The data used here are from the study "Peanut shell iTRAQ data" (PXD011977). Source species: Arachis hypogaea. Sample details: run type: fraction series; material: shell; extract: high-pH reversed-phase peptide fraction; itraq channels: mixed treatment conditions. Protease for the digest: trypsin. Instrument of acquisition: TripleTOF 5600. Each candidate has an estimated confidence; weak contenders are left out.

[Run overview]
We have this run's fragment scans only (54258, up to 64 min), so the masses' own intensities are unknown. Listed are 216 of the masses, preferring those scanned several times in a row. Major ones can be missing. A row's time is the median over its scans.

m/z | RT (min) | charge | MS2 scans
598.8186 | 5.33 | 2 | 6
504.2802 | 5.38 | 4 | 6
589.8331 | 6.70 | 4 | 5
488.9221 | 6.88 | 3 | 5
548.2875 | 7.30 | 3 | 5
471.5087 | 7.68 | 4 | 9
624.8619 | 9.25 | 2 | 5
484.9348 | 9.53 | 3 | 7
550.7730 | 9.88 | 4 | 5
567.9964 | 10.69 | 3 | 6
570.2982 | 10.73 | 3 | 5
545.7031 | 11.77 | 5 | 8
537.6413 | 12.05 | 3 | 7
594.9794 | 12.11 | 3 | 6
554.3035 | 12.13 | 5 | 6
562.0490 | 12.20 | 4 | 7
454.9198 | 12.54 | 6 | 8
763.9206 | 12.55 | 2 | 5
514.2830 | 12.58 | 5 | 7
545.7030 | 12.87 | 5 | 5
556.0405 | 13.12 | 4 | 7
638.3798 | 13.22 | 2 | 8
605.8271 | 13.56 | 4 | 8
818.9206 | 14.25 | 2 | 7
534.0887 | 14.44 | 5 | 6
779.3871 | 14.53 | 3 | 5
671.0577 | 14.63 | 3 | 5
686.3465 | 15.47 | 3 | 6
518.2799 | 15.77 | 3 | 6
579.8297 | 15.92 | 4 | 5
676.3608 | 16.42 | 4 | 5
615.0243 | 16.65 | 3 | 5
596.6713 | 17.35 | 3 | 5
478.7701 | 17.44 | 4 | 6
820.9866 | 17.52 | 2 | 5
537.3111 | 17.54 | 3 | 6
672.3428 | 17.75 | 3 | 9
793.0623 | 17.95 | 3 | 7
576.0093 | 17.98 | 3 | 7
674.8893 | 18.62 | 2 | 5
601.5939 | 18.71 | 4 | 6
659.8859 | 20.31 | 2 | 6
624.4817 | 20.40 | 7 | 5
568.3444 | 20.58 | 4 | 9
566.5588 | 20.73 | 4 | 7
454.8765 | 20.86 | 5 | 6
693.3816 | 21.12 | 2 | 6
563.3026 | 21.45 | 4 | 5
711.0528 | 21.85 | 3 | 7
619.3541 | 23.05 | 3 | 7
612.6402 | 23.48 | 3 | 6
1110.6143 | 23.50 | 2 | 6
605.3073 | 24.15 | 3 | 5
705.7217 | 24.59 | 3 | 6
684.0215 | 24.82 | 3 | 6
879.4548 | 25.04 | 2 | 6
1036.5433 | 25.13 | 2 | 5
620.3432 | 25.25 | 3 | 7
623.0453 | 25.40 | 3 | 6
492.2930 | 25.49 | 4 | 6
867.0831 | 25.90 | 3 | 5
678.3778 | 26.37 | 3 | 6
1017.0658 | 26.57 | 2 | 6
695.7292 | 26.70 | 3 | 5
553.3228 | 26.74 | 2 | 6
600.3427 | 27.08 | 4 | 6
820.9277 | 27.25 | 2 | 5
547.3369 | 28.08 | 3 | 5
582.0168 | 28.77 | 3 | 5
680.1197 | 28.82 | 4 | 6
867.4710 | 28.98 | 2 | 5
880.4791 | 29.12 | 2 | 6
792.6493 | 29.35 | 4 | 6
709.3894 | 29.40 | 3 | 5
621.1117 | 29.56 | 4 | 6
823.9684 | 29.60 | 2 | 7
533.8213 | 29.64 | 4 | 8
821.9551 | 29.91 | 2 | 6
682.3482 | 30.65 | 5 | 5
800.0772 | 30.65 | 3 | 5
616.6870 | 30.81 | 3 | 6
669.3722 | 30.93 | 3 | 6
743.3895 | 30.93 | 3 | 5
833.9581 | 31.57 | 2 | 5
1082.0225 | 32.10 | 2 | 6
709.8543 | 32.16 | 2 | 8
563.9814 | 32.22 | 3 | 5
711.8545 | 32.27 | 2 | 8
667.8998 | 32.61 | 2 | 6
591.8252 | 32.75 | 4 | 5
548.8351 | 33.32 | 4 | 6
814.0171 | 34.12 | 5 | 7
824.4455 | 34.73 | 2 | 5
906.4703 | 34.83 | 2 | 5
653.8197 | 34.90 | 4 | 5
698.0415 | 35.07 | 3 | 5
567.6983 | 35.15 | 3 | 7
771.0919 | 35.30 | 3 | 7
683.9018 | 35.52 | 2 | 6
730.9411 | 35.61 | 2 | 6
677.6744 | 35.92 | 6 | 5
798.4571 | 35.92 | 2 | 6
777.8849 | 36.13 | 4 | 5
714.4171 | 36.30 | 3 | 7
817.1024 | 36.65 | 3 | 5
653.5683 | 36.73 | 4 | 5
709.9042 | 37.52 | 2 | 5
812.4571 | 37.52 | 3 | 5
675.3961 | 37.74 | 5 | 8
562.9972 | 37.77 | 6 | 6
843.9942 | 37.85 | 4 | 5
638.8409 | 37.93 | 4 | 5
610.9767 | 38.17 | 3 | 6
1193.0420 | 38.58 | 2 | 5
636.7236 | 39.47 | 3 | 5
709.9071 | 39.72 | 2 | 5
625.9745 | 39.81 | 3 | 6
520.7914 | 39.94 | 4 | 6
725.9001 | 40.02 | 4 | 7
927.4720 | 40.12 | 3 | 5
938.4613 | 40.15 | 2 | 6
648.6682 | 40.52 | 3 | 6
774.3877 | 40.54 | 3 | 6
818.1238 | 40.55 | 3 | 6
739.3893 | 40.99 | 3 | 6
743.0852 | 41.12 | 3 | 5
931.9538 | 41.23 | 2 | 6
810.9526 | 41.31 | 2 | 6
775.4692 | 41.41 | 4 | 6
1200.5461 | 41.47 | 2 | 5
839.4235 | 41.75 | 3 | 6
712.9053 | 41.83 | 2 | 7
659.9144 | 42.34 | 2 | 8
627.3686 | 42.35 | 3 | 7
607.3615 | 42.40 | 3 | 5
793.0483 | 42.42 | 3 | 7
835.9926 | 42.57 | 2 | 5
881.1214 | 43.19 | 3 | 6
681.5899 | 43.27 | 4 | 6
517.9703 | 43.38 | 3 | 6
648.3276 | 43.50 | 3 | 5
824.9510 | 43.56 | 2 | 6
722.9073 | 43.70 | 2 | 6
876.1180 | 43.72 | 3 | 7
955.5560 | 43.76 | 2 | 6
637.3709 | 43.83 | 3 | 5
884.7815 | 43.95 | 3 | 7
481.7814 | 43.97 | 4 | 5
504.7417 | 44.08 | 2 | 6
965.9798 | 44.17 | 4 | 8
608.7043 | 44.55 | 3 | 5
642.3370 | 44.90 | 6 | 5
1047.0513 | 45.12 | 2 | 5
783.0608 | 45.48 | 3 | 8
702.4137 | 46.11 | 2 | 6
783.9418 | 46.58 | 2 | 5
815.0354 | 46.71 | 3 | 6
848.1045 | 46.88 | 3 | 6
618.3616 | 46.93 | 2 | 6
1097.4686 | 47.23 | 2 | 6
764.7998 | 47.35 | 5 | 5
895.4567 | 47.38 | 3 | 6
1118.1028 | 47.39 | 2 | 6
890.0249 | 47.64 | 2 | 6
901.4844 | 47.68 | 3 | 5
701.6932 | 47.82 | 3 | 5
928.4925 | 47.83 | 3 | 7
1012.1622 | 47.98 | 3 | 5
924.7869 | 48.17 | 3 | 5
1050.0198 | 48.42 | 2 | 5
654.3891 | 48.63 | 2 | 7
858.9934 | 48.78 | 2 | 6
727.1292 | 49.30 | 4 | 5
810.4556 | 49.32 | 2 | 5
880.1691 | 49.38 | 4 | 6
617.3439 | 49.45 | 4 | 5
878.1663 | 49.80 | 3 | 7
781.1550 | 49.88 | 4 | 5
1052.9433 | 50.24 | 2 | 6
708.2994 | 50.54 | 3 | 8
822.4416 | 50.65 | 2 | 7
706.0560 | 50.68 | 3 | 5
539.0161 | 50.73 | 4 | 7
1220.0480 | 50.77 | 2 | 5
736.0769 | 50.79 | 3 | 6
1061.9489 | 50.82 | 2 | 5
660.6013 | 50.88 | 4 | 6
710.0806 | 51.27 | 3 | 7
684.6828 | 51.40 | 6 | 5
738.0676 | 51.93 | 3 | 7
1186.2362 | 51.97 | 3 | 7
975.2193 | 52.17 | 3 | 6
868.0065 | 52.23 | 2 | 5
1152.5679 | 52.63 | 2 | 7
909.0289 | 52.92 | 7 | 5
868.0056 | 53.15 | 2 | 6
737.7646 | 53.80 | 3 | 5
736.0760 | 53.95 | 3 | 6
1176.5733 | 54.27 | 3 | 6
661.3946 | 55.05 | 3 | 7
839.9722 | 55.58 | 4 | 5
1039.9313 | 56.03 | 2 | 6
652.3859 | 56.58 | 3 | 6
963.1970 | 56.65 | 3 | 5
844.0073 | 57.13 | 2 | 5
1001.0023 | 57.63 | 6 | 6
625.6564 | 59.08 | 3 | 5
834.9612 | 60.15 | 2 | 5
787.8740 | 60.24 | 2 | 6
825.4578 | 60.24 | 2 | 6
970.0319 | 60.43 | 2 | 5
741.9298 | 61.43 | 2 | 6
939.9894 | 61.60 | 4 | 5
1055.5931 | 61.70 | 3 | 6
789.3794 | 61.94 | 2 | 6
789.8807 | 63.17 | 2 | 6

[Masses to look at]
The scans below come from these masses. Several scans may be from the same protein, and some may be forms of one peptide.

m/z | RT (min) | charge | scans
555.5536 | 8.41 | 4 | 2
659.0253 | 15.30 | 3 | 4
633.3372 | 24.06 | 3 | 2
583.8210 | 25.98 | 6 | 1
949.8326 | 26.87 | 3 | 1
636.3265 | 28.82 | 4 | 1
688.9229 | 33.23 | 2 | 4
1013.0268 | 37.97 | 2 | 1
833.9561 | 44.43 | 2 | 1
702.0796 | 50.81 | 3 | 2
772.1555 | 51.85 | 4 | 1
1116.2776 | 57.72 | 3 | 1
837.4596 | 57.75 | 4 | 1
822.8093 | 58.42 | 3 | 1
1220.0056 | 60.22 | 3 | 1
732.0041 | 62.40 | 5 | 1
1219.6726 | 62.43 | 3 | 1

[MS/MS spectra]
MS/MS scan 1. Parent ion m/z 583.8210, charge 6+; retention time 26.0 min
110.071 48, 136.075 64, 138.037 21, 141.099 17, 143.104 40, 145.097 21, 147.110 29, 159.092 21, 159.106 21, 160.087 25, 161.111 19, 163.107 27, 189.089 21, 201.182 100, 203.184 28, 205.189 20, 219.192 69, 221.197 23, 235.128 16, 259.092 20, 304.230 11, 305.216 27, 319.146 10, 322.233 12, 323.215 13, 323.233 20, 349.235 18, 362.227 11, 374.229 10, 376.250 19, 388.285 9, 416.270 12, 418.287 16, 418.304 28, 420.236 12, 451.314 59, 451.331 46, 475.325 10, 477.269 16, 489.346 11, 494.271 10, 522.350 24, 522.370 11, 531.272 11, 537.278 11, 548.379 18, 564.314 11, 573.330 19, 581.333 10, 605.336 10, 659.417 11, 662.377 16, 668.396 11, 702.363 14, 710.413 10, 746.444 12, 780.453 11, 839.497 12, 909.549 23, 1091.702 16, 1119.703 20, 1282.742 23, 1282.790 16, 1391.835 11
Assignment: (+304.21)-DGK(+304.21)PIYHFLGTSTFSEYTVSHAK(+304.21)
Estimated probability: 90%
Other candidates: none
Peak identities:
  451.314 y1
  522.350 y2
  659.417 y3
  746.444 y4
  420.236 b1
  477.269 b2
  909.549 b3
  1119.703 b5
  1282.742 b6
  710.413 b7²⁺
  1091.702 a5
  110.071 imm(H)
  136.075 imm(Y)

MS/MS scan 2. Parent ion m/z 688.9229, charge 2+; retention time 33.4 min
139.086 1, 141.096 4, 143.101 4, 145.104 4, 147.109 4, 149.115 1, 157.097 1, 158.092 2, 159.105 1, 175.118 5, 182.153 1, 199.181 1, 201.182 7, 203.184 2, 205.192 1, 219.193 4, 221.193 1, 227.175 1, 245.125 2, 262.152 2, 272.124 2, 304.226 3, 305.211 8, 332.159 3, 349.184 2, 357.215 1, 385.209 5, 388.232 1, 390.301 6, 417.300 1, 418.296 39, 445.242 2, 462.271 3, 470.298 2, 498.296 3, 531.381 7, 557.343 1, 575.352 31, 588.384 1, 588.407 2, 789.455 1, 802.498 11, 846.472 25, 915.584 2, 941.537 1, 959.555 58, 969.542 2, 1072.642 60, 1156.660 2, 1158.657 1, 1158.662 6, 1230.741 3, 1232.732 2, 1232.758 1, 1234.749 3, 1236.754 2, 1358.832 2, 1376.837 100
Assignment: (+304.21)-IIGVDILSSR
Estimated probability: 99%
Other candidates: none
Peak identities:
  175.118 y1
  262.152 y2
  349.184 y3
  462.271 y4
  575.352 y5
  789.455 y7
  846.472 y8
  959.555 y9
  418.296 b1
  531.381 b2
  588.407 b3
  802.498 b5
  915.584 b6
  158.092 y1-NH3
  245.125 y2-NH3
  332.159 y3-NH3
  445.242 y4-NH3
  557.343 y5-H2O
  941.537 y9-H2O
  390.301 a1
  1376.837 prec
  157.097 int(GV)
  199.181 int(IL-CO)
  227.175 int(IL)
  272.124 int(GVD)
  385.209 int(IGVD)
  305.211 intact tag

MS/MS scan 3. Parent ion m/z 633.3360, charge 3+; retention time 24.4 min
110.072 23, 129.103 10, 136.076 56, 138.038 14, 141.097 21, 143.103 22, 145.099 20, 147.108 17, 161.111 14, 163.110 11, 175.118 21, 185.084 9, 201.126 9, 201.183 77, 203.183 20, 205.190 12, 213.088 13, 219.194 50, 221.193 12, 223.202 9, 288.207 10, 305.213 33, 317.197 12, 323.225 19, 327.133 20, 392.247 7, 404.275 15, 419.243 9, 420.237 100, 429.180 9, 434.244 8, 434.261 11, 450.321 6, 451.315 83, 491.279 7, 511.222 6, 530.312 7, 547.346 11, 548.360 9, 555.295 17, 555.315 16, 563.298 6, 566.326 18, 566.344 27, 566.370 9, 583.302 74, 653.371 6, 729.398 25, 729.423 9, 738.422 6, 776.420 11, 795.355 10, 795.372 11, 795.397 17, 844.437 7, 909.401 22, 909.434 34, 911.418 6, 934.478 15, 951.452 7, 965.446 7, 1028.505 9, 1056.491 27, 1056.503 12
Assignment: (+304.21)-DYPDNFLYDK(+304.21)
Estimated probability: 90%
Other candidates: none
Peak identities:
  451.315 y1
  566.344 y2
  729.398 y3
  420.237 b1
  583.302 b2
  795.372 b4
  909.434 b5
  1056.491 b6
  392.247 a1
  555.315 a2
  136.076 imm(Y)
  305.213 intact tag

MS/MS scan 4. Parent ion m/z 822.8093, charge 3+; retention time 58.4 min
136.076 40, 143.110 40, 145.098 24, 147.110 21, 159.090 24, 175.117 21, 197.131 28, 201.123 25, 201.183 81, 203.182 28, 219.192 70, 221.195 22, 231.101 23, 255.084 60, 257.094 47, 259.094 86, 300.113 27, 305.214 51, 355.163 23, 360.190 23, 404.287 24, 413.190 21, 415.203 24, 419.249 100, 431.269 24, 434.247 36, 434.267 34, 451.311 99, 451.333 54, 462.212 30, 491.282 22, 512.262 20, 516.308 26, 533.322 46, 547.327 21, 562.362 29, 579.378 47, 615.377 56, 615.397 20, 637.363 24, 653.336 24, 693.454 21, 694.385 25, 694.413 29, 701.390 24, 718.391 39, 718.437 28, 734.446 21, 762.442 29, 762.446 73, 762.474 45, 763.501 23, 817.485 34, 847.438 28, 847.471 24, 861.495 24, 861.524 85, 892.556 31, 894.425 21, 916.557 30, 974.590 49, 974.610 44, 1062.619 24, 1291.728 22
Assignment: (+304.21)-NPVFVLSETLAVEALQK(+304.21)
Estimated probability: 90%
Other candidates: none
Peak identities:
  451.311 y1
  579.378 y2
  763.501 y4
  892.556 y5
  419.249 b1
  516.308 b2
  615.377 b3
  762.446 b4
  861.524 b5
  974.590 b6
  1291.728 b9
  694.413 y10-H2O²⁺
  734.446 a4
  305.214 intact tag

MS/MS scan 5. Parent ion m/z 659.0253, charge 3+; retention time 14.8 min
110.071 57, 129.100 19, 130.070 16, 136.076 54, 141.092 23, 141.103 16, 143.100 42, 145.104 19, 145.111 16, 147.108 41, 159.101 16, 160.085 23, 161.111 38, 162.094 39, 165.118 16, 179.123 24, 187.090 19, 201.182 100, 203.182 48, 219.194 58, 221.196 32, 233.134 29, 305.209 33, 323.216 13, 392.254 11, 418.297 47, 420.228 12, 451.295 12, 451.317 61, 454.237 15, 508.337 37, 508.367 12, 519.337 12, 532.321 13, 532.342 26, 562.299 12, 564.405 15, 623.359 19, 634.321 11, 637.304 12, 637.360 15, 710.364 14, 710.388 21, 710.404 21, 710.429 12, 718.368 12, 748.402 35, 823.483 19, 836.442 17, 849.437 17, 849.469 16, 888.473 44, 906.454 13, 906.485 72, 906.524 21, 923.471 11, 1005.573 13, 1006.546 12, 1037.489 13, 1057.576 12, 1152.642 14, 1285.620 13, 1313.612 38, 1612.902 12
Assignment: (+304.21)-LNTDTGVM(+15.99)LSDGK(+304.21)
Estimated probability: 99%
Other candidates: none
Peak identities:
  451.317 y1
  508.337 y2
  623.359 y3
  710.404 y4
  823.483 y5
  418.297 b1
  532.342 b2
  748.402 b4
  849.469 b5
  906.485 b6
  906.524 y6-CH4SO
  888.473 b6-H2O

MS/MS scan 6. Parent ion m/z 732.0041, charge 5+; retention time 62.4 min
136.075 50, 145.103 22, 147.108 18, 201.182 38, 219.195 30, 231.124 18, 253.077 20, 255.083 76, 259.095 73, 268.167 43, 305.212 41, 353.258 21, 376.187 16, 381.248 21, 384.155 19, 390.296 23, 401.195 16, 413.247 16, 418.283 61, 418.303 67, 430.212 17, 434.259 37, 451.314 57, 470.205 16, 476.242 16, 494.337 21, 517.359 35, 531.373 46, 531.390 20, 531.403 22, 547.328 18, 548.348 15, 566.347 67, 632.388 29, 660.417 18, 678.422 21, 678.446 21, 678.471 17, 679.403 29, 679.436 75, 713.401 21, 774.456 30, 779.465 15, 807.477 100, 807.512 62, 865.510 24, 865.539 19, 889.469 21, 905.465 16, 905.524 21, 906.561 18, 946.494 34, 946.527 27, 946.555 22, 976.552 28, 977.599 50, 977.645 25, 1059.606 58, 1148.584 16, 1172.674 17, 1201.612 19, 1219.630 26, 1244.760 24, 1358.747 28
Assignment: (+304.21)-LLFEVAPLGLLIENAGGYSTDGQQSVLDK(+304.21)
Estimated probability: 90%
Other candidates: none
Peak identities:
  451.314 y1
  566.347 y2
  679.436 y3
  865.539 y5
  418.303 b1
  531.373 b2
  678.446 b3
  807.477 b4
  906.561 b5
  977.599 b6
  1244.760 b9
  976.552 y6-NH3
  390.296 a1
  268.167 int(VAP)
  376.187 int(FEV)
  381.248 int(VAPL)
  494.337 int(PLGLL)
  136.075 imm(Y)
  305.212 intact tag

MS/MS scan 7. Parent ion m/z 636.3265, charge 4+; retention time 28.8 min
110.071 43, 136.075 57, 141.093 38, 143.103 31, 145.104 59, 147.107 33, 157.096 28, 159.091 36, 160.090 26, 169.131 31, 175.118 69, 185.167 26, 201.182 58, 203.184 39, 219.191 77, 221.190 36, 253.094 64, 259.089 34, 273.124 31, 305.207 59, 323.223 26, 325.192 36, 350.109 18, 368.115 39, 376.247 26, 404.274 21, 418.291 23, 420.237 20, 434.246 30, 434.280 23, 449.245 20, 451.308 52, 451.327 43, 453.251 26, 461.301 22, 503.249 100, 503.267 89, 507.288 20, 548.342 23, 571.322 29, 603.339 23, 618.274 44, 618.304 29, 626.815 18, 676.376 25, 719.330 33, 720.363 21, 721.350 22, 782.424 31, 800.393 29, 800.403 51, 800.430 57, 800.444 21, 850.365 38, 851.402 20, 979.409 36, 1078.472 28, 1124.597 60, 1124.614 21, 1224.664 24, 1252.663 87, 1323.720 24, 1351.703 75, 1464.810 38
Assignment: DHDK(+304.21)PVQQVIVEMTDGGVDR
Estimated probability: 99%
Other candidates: none
Peak identities:
  175.118 y1
  503.249 y5
  618.274 y6
  719.330 y7
  850.365 y8
  979.409 y9
  1078.472 y10
  253.094 b2
  368.115 b3
  800.430 b4
  449.245 b5²⁺
  1124.597 b7
  1252.663 b8
  1351.703 b9
  676.376 b9²⁺
  1464.810 b10
  273.124 y2-NH3
  350.109 b3-H2O
  782.424 b4-H2O
  1224.664 a8
  1323.720 a9
  110.071 imm(H)

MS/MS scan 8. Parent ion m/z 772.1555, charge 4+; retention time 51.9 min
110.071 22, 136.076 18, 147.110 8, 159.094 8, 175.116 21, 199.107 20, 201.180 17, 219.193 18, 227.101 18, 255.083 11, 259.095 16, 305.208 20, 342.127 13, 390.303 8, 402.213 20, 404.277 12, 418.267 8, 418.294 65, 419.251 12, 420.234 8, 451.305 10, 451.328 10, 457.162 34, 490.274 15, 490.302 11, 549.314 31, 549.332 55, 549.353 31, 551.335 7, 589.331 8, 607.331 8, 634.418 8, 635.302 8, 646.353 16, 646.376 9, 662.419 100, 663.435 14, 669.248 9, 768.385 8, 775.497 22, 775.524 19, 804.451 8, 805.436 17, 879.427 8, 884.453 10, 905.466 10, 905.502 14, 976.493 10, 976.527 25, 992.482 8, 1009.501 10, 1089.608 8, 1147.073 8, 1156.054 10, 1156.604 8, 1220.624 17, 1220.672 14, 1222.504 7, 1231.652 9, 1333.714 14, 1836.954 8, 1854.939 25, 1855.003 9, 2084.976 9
Assignment: (+304.21)-IMLLPEDDPN(+0.98)ATHIMIATGTGVAPFR
Estimated probability: 80%
Other candidates: (+304.21)-IMLLPEDDPNATHIMIATGTGVAPFR at M+1 (prob. 10%)
Peak identities for the leading candidate:
  175.116 y1
  490.274 y4
  589.331 y5
  646.376 y6
  804.451 y8
  905.502 y9
  976.527 y10
  1089.608 y11
  1220.624 y12
  1333.714 y13
  1854.939 y18
  2084.976 y20
  1156.054 y22²⁺
  418.294 b1
  549.332 b2
  662.419 b3
  775.497 b4
  1231.652 b8
  402.213 y3-NH3
  1836.954 y18-H2O
  976.493 y19-H2O²⁺
  390.303 a1
  634.418 a3
  199.107 int(PE-CO)
  227.101 int(PE)
  342.127 int(PED)
  110.071 imm(H)
  305.208 intact tag

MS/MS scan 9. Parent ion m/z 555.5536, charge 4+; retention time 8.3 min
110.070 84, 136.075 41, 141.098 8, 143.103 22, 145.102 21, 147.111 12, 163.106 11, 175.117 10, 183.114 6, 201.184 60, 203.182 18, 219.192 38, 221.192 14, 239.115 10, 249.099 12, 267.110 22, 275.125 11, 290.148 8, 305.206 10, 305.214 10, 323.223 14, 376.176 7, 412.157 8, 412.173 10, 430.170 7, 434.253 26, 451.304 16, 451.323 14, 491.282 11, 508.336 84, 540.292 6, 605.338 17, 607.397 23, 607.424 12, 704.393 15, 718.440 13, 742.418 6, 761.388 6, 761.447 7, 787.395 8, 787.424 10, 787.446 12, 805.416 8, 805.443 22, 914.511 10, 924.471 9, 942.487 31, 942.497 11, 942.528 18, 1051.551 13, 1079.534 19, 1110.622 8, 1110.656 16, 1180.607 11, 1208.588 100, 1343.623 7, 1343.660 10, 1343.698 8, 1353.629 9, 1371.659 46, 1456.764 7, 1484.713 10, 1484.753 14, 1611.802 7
Assignment: (+304.21)-EGNVTHHEYIQVGK(+304.21)
Estimated probability: 99%
Other candidates: none
Peak identities:
  451.323 y1
  508.336 y2
  607.397 y3
  434.253 b1
  491.282 b2
  704.393 b4
  805.443 b5
  942.497 b6
  1079.534 b7
  1208.588 b8
  1371.659 b9
  1484.753 b10
  718.440 y4-NH3
  787.424 b5-H2O
  924.471 b6-H2O
  1353.629 b9-H2O
  1180.607 a8
  1343.660 a9
  239.115 int(TH)
  249.099 int(HE-H2O)
  267.110 int(HE)
  275.125 int(HH)
  376.176 int(THH)
  430.170 int(HEY)
  110.070 imm(H)
  136.075 imm(Y)
  305.214 intact tag

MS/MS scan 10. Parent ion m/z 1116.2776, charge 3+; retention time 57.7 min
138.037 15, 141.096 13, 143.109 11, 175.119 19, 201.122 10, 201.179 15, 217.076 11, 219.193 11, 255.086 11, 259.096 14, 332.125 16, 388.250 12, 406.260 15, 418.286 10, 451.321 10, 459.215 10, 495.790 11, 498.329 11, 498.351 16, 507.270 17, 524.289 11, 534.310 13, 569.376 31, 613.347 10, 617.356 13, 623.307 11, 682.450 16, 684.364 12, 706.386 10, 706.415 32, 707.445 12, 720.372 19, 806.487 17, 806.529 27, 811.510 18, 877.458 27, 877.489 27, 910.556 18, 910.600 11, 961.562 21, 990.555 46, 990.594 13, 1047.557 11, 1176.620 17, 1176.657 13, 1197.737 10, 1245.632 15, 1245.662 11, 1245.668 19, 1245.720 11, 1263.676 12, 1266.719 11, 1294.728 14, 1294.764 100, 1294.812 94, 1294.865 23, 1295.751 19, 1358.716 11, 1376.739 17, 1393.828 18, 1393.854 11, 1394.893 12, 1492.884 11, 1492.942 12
Assignment: (+304.21)-TQTAGNLGESIFDSEVVPSSLVEIAPILR
Estimated probability: 99%
Other candidates: none
Peak identities:
  175.119 y1
  569.376 y5
  682.450 y6
  811.510 y7
  910.556 y8
  1197.737 y11
  1294.764 y12
  1393.854 y13
  1492.884 y14
  406.260 b1
  534.310 b2
  706.415 b4
  877.458 b6
  990.555 b7
  1047.557 b8
  1176.620 b9
  1376.739 b11
  617.356 b3-H2O
  1245.632 b10-H2O
  1358.716 b11-H2O

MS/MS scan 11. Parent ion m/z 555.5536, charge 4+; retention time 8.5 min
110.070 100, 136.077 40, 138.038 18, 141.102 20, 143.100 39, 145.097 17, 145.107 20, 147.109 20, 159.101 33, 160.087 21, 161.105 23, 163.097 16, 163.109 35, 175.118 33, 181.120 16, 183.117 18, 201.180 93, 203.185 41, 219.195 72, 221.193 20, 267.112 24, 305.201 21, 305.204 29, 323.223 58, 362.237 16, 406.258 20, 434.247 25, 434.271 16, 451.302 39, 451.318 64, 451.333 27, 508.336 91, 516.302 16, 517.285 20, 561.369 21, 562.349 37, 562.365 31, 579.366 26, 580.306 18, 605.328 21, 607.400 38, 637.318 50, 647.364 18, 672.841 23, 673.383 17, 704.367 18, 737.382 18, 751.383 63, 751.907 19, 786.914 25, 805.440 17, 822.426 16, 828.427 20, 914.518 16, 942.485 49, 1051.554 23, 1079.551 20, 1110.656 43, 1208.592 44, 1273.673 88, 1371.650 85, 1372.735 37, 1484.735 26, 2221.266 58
The same precursor as scan 9 and at about the same time. The peaks in common include that scan's b6, b7, b8, b9, b10, y1, y2 and y3.
Assignment: (+304.21)-EGNVTHHEYIQVGK(+304.21)
Estimated probability: 99%
Other candidates: none
Peak identities:
  451.318 y1
  508.336 y2
  607.400 y3
  434.247 b1
  605.328 b3
  805.440 b5
  942.485 b6
  1079.551 b7
  1208.592 b8
  1371.650 b9
  1484.735 b10
  406.258 a1
  1051.554 a7
  110.070 imm(H)
  136.077 imm(Y)

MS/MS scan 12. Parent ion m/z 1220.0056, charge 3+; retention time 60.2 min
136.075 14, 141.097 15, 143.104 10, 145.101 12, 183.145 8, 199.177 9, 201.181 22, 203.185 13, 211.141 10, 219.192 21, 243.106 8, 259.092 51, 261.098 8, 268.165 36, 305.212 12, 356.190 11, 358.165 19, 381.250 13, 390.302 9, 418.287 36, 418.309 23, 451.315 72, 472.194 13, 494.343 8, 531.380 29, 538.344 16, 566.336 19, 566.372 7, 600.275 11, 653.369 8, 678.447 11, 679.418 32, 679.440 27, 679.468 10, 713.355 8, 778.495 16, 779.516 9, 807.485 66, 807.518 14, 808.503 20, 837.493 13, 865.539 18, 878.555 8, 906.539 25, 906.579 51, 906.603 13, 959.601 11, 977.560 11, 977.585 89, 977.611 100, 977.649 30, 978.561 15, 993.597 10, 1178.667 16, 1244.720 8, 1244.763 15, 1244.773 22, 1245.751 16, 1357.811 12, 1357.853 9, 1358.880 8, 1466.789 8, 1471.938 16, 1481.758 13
Assignment: (+304.21)-LLFEVAPLGLLIENAGGYSTDGQQSVLDK(+304.21) at M+2
Estimated probability: 65%
Other candidates: (+304.21)-LLFEVAPLGLLIEN(+0.98)AGGYSTDGQQSVLDK(+304.21) at M+1 (prob. 30%)
Peak identities for the leading candidate:
  451.315 y1
  566.336 y2
  679.440 y3
  778.495 y4
  865.539 y5
  993.597 y6
  1178.667 y8
  1481.758 y11
  531.380 b2
  678.447 b3
  807.485 b4
  977.585 b6
  1244.763 b9
  1357.853 b10
  959.601 b6-H2O
  390.302 a1
  243.106 int(NAG)
  268.165 int(VAP)
  381.250 int(VAPL)
  136.075 imm(Y)
  305.212 intact tag

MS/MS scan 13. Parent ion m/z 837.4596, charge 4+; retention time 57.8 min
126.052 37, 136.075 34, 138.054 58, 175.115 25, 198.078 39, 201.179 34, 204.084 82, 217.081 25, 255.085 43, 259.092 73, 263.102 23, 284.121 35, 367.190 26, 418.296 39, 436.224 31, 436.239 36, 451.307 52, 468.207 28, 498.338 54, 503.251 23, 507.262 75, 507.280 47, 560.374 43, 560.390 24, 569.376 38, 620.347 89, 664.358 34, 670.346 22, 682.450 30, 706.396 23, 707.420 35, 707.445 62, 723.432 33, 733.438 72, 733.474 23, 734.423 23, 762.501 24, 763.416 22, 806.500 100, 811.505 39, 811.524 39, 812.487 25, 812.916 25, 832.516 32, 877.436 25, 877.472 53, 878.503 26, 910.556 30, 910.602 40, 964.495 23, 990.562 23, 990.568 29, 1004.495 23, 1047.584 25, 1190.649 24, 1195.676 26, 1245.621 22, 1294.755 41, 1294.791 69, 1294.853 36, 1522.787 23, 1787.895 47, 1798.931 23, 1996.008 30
Same neutral mass as scan 10, at another charge and at about the same time. The peaks in common include scan 10's b6, b7, y1, y5, y6, y7, y8 and y12.
Assignment: (+304.21)-TQTAGNLGESIFDSEVVPSSLVEIAPILR
Estimated probability: 90%
Other candidates: none
Peak identities:
  175.115 y1
  498.338 y4
  569.376 y5
  682.450 y6
  811.505 y7
  910.556 y8
  1294.755 y12
  706.396 b4
  763.416 b5
  877.472 b6
  990.562 b7
  1047.584 b8
  1245.621 b10-H2O

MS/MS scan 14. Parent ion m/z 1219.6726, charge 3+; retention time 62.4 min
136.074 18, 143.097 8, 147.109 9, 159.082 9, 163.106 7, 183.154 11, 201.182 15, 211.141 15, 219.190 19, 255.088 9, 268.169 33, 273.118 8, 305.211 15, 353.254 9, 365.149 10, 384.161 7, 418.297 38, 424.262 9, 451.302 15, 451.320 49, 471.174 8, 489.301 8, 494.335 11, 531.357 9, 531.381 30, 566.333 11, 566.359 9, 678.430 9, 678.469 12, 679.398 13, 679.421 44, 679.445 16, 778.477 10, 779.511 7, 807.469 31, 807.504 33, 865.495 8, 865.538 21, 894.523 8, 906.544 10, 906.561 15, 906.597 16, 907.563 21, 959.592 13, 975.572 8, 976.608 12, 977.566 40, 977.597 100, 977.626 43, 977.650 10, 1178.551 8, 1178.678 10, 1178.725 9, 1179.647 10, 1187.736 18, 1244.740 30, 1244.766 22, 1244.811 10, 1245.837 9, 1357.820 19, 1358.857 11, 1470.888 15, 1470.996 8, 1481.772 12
Assignment: (+304.21)-LLFEVAPLGLLIENAGGYSTDGQQSVLDK(+304.21) at M+1
Estimated probability: 75%
Other candidates: (+304.21)-LLFEVAPLGLLIEN(+0.98)AGGYSTDGQQSVLDK(+304.21) (prob. 10%)
Peak identities for the leading candidate:
  451.320 y1
  679.421 y3
  865.538 y5
  1178.678 y8
  1481.772 y11
  418.297 b1
  531.381 b2
  807.504 b4
  906.561 b5
  977.597 b6
  1187.736 b8
  1244.766 b9
  1357.820 b10
  424.262 y5-H2O²⁺
  975.572 y6-H2O
  959.592 b6-H2O
  365.149 int(GGYS)
  494.335 int(PLGLL)
  136.074 imm(Y)
  305.211 intact tag
  907.563 b5 13C

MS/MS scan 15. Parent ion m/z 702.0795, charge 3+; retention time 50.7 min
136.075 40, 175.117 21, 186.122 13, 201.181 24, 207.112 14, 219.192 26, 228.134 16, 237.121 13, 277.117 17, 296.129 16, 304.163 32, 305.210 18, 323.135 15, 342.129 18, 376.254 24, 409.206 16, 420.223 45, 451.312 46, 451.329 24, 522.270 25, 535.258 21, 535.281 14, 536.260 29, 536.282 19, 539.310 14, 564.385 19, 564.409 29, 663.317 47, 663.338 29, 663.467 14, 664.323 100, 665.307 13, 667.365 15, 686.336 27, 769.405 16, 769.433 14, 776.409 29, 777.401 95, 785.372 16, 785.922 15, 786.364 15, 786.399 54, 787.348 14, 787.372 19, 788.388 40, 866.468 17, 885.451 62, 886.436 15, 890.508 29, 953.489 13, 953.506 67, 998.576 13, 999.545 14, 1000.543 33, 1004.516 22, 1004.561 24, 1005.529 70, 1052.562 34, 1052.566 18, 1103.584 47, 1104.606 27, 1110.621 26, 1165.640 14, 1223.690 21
Assignment: (+304.21)-AYQTANVLFEVLK(+304.21)
Estimated probability: 99%
Other candidates: none
Peak identities:
  451.312 y1
  564.409 y2
  663.467 y3
  376.254 b1
  539.310 b2
  667.365 b3
  953.506 b6
  1052.566 b7
  1165.640 b8
  136.075 imm(Y)
  305.210 intact tag

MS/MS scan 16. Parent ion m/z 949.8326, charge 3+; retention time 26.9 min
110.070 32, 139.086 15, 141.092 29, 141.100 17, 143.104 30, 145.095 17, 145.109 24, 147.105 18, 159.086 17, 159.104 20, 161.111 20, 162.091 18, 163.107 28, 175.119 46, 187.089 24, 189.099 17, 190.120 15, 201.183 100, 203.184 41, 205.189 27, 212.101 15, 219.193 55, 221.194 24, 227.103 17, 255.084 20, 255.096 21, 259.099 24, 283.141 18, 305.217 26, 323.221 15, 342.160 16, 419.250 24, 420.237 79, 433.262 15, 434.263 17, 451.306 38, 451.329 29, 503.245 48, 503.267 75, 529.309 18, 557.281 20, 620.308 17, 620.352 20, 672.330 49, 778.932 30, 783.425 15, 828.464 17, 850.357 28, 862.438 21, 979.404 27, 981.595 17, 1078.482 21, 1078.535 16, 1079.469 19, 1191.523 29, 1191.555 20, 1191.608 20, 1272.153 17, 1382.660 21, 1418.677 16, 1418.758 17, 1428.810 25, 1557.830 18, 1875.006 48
Assignment: (+304.21)-DHDK(+304.21)PVQQVIVEMTDGGVDR at M+1
Estimated probability: 99%
Other candidates: none
Peak identities:
  175.119 y1
  503.267 y5
  850.357 y8
  979.404 y9
  1078.482 y10
  1191.555 y11
  1418.677 y13
  420.237 b1
  672.330 b3
  1428.810 b7
  778.932 b8²⁺
  828.464 b9²⁺
  529.309 a2
  110.070 imm(H)

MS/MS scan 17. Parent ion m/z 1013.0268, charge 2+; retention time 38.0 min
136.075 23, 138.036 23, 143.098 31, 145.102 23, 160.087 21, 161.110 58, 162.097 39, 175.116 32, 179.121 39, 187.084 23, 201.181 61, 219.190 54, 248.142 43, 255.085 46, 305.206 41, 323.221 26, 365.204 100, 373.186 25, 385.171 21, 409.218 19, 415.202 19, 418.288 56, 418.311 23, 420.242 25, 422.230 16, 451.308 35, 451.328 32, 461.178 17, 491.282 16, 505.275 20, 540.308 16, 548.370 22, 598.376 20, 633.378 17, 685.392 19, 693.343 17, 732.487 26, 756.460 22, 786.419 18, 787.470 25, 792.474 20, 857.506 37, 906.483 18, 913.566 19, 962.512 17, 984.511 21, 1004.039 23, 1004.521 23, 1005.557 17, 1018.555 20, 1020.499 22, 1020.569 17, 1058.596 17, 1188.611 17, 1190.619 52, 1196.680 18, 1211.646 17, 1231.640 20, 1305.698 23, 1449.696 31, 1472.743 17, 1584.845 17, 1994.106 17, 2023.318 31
Assignment: (+304.21)-IGTGSDAVYATYIFSR
Estimated probability: 99%
Other candidates: none
Peak identities:
  175.116 y1
  409.218 y3
  786.419 y6
  1020.499 y8
  1190.619 y10
  1449.696 y13
  418.288 b1
  633.378 b4
  906.483 b7
  1005.557 b8
  505.275 y4-NH3
  548.370 a3
  1004.039 prec-H2O²⁺
  1004.521 prec-NH3²⁺
  136.075 imm(Y)

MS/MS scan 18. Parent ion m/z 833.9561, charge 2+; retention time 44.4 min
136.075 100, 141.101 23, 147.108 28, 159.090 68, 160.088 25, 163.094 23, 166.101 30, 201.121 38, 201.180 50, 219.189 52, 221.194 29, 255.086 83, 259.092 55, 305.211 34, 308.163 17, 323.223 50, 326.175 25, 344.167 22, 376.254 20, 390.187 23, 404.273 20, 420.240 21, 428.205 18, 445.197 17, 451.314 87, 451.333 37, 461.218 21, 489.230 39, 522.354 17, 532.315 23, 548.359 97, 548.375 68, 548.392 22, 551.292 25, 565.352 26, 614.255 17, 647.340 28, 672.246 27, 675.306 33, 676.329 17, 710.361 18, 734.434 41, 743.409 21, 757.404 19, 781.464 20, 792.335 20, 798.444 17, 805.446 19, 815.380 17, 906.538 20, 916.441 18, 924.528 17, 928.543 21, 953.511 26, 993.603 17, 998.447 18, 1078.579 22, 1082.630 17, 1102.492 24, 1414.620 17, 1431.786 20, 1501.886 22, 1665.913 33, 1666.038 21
Assignment: unidentified

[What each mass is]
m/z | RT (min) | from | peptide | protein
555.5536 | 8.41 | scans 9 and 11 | (+304.21)-EGNVTHHEYIQVGK(+304.21) | 1,3-beta-glucan synthase (A0A445D9U5)
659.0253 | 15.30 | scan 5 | (+304.21)-LNTDTGVM(+15.99)LSDGK(+304.21) | Alcohol dehydrogenase 1 (A0A444Y8L6)
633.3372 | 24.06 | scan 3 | (+304.21)-DYPDNFLYDK(+304.21) | Ferredoxin--NADP reductase, chloroplastic (A0A444WPH6)
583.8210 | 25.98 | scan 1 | (+304.21)-DGK(+304.21)PIYHFLGTSTFSEYTVSHAK(+304.21) | Alcohol dehydrogenase 1 (A0A444Y8L6)
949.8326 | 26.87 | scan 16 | (+304.21)-DHDK(+304.21)PVQQVIVEMTDGGVDR at M+1 | Alcohol dehydrogenase 1 (A0A444Y8L6)
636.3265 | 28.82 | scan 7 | DHDK(+304.21)PVQQVIVEMTDGGVDR | Alcohol dehydrogenase 1 (A0A444Y8L6)
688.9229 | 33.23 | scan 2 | (+304.21)-IIGVDILSSR | Alcohol dehydrogenase 1 (A0A444Y8L6)
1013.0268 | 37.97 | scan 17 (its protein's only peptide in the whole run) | (+304.21)-IGTGSDAVYATYIFSR | CAF-1 p60 homolog (A0A445DSL2) (rests on one peptide)
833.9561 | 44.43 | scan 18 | not assigned | -
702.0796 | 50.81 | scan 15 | (+304.21)-AYQTANVLFEVLK(+304.21) | 1,3-beta-glucan synthase (A0A445D9U5)
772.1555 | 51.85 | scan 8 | (+304.21)-IMLLPEDDPN(+0.98)ATHIMIATGTGVAPFR (uncertain) | a variant or close relative of Ferredoxin--NADP reductase, chloroplastic (A0A444WPH6)
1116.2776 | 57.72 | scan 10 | (+304.21)-TQTAGNLGESIFDSEVVPSSLVEIAPILR | 1,3-beta-glucan synthase (A0A445D9U5)
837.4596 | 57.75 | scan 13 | (+304.21)-TQTAGNLGESIFDSEVVPSSLVEIAPILR | 1,3-beta-glucan synthase (A0A445D9U5)
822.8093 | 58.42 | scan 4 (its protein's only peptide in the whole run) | (+304.21)-NPVFVLSETLAVEALQK(+304.21) | CBS domain-containing protein (A0A444XWK4) (rests on one peptide)
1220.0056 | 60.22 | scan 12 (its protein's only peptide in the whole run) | (+304.21)-LLFEVAPLGLLIENAGGYSTDGQQSVLDK(+304.21) at M+2 (uncertain) | Sedoheptulose-1,7-bisphosphatase, chloroplastic (A0A445C7I8) (rests on one peptide)
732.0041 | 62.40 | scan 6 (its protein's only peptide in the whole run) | (+304.21)-LLFEVAPLGLLIENAGGYSTDGQQSVLDK(+304.21) | Sedoheptulose-1,7-bisphosphatase, chloroplastic (A0A445C7I8) (rests on one peptide)
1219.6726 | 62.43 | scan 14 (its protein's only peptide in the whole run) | (+304.21)-LLFEVAPLGLLIENAGGYSTDGQQSVLDK(+304.21) at M+1 (uncertain) | Sedoheptulose-1,7-bisphosphatase, chloroplastic (A0A445C7I8) (rests on one peptide)

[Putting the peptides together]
- Scans 1, 2, 5, 7 and 16: 4 peptides of Alcohol dehydrogenase 1 (Ahy_B08g094338, A0A444Y8L6). These scans cover residues 121-133, 139-161, 225-234 and 251-270 of its 382 residues.
- Scans 3 and 8: 2 peptides of Ferredoxin--NADP reductase, chloroplastic (Ahy_Scaffold6g107842, A0A444WPH6) or of its close relatives.
- Scans 9, 10, 11, 13 and 15: 3 peptides of 1,3-beta-glucan synthase (Ahy_A04g017064, A0A445D9U5). These scans cover residues 20-48, 145-157 and 1459-1472 of its 1956 residues.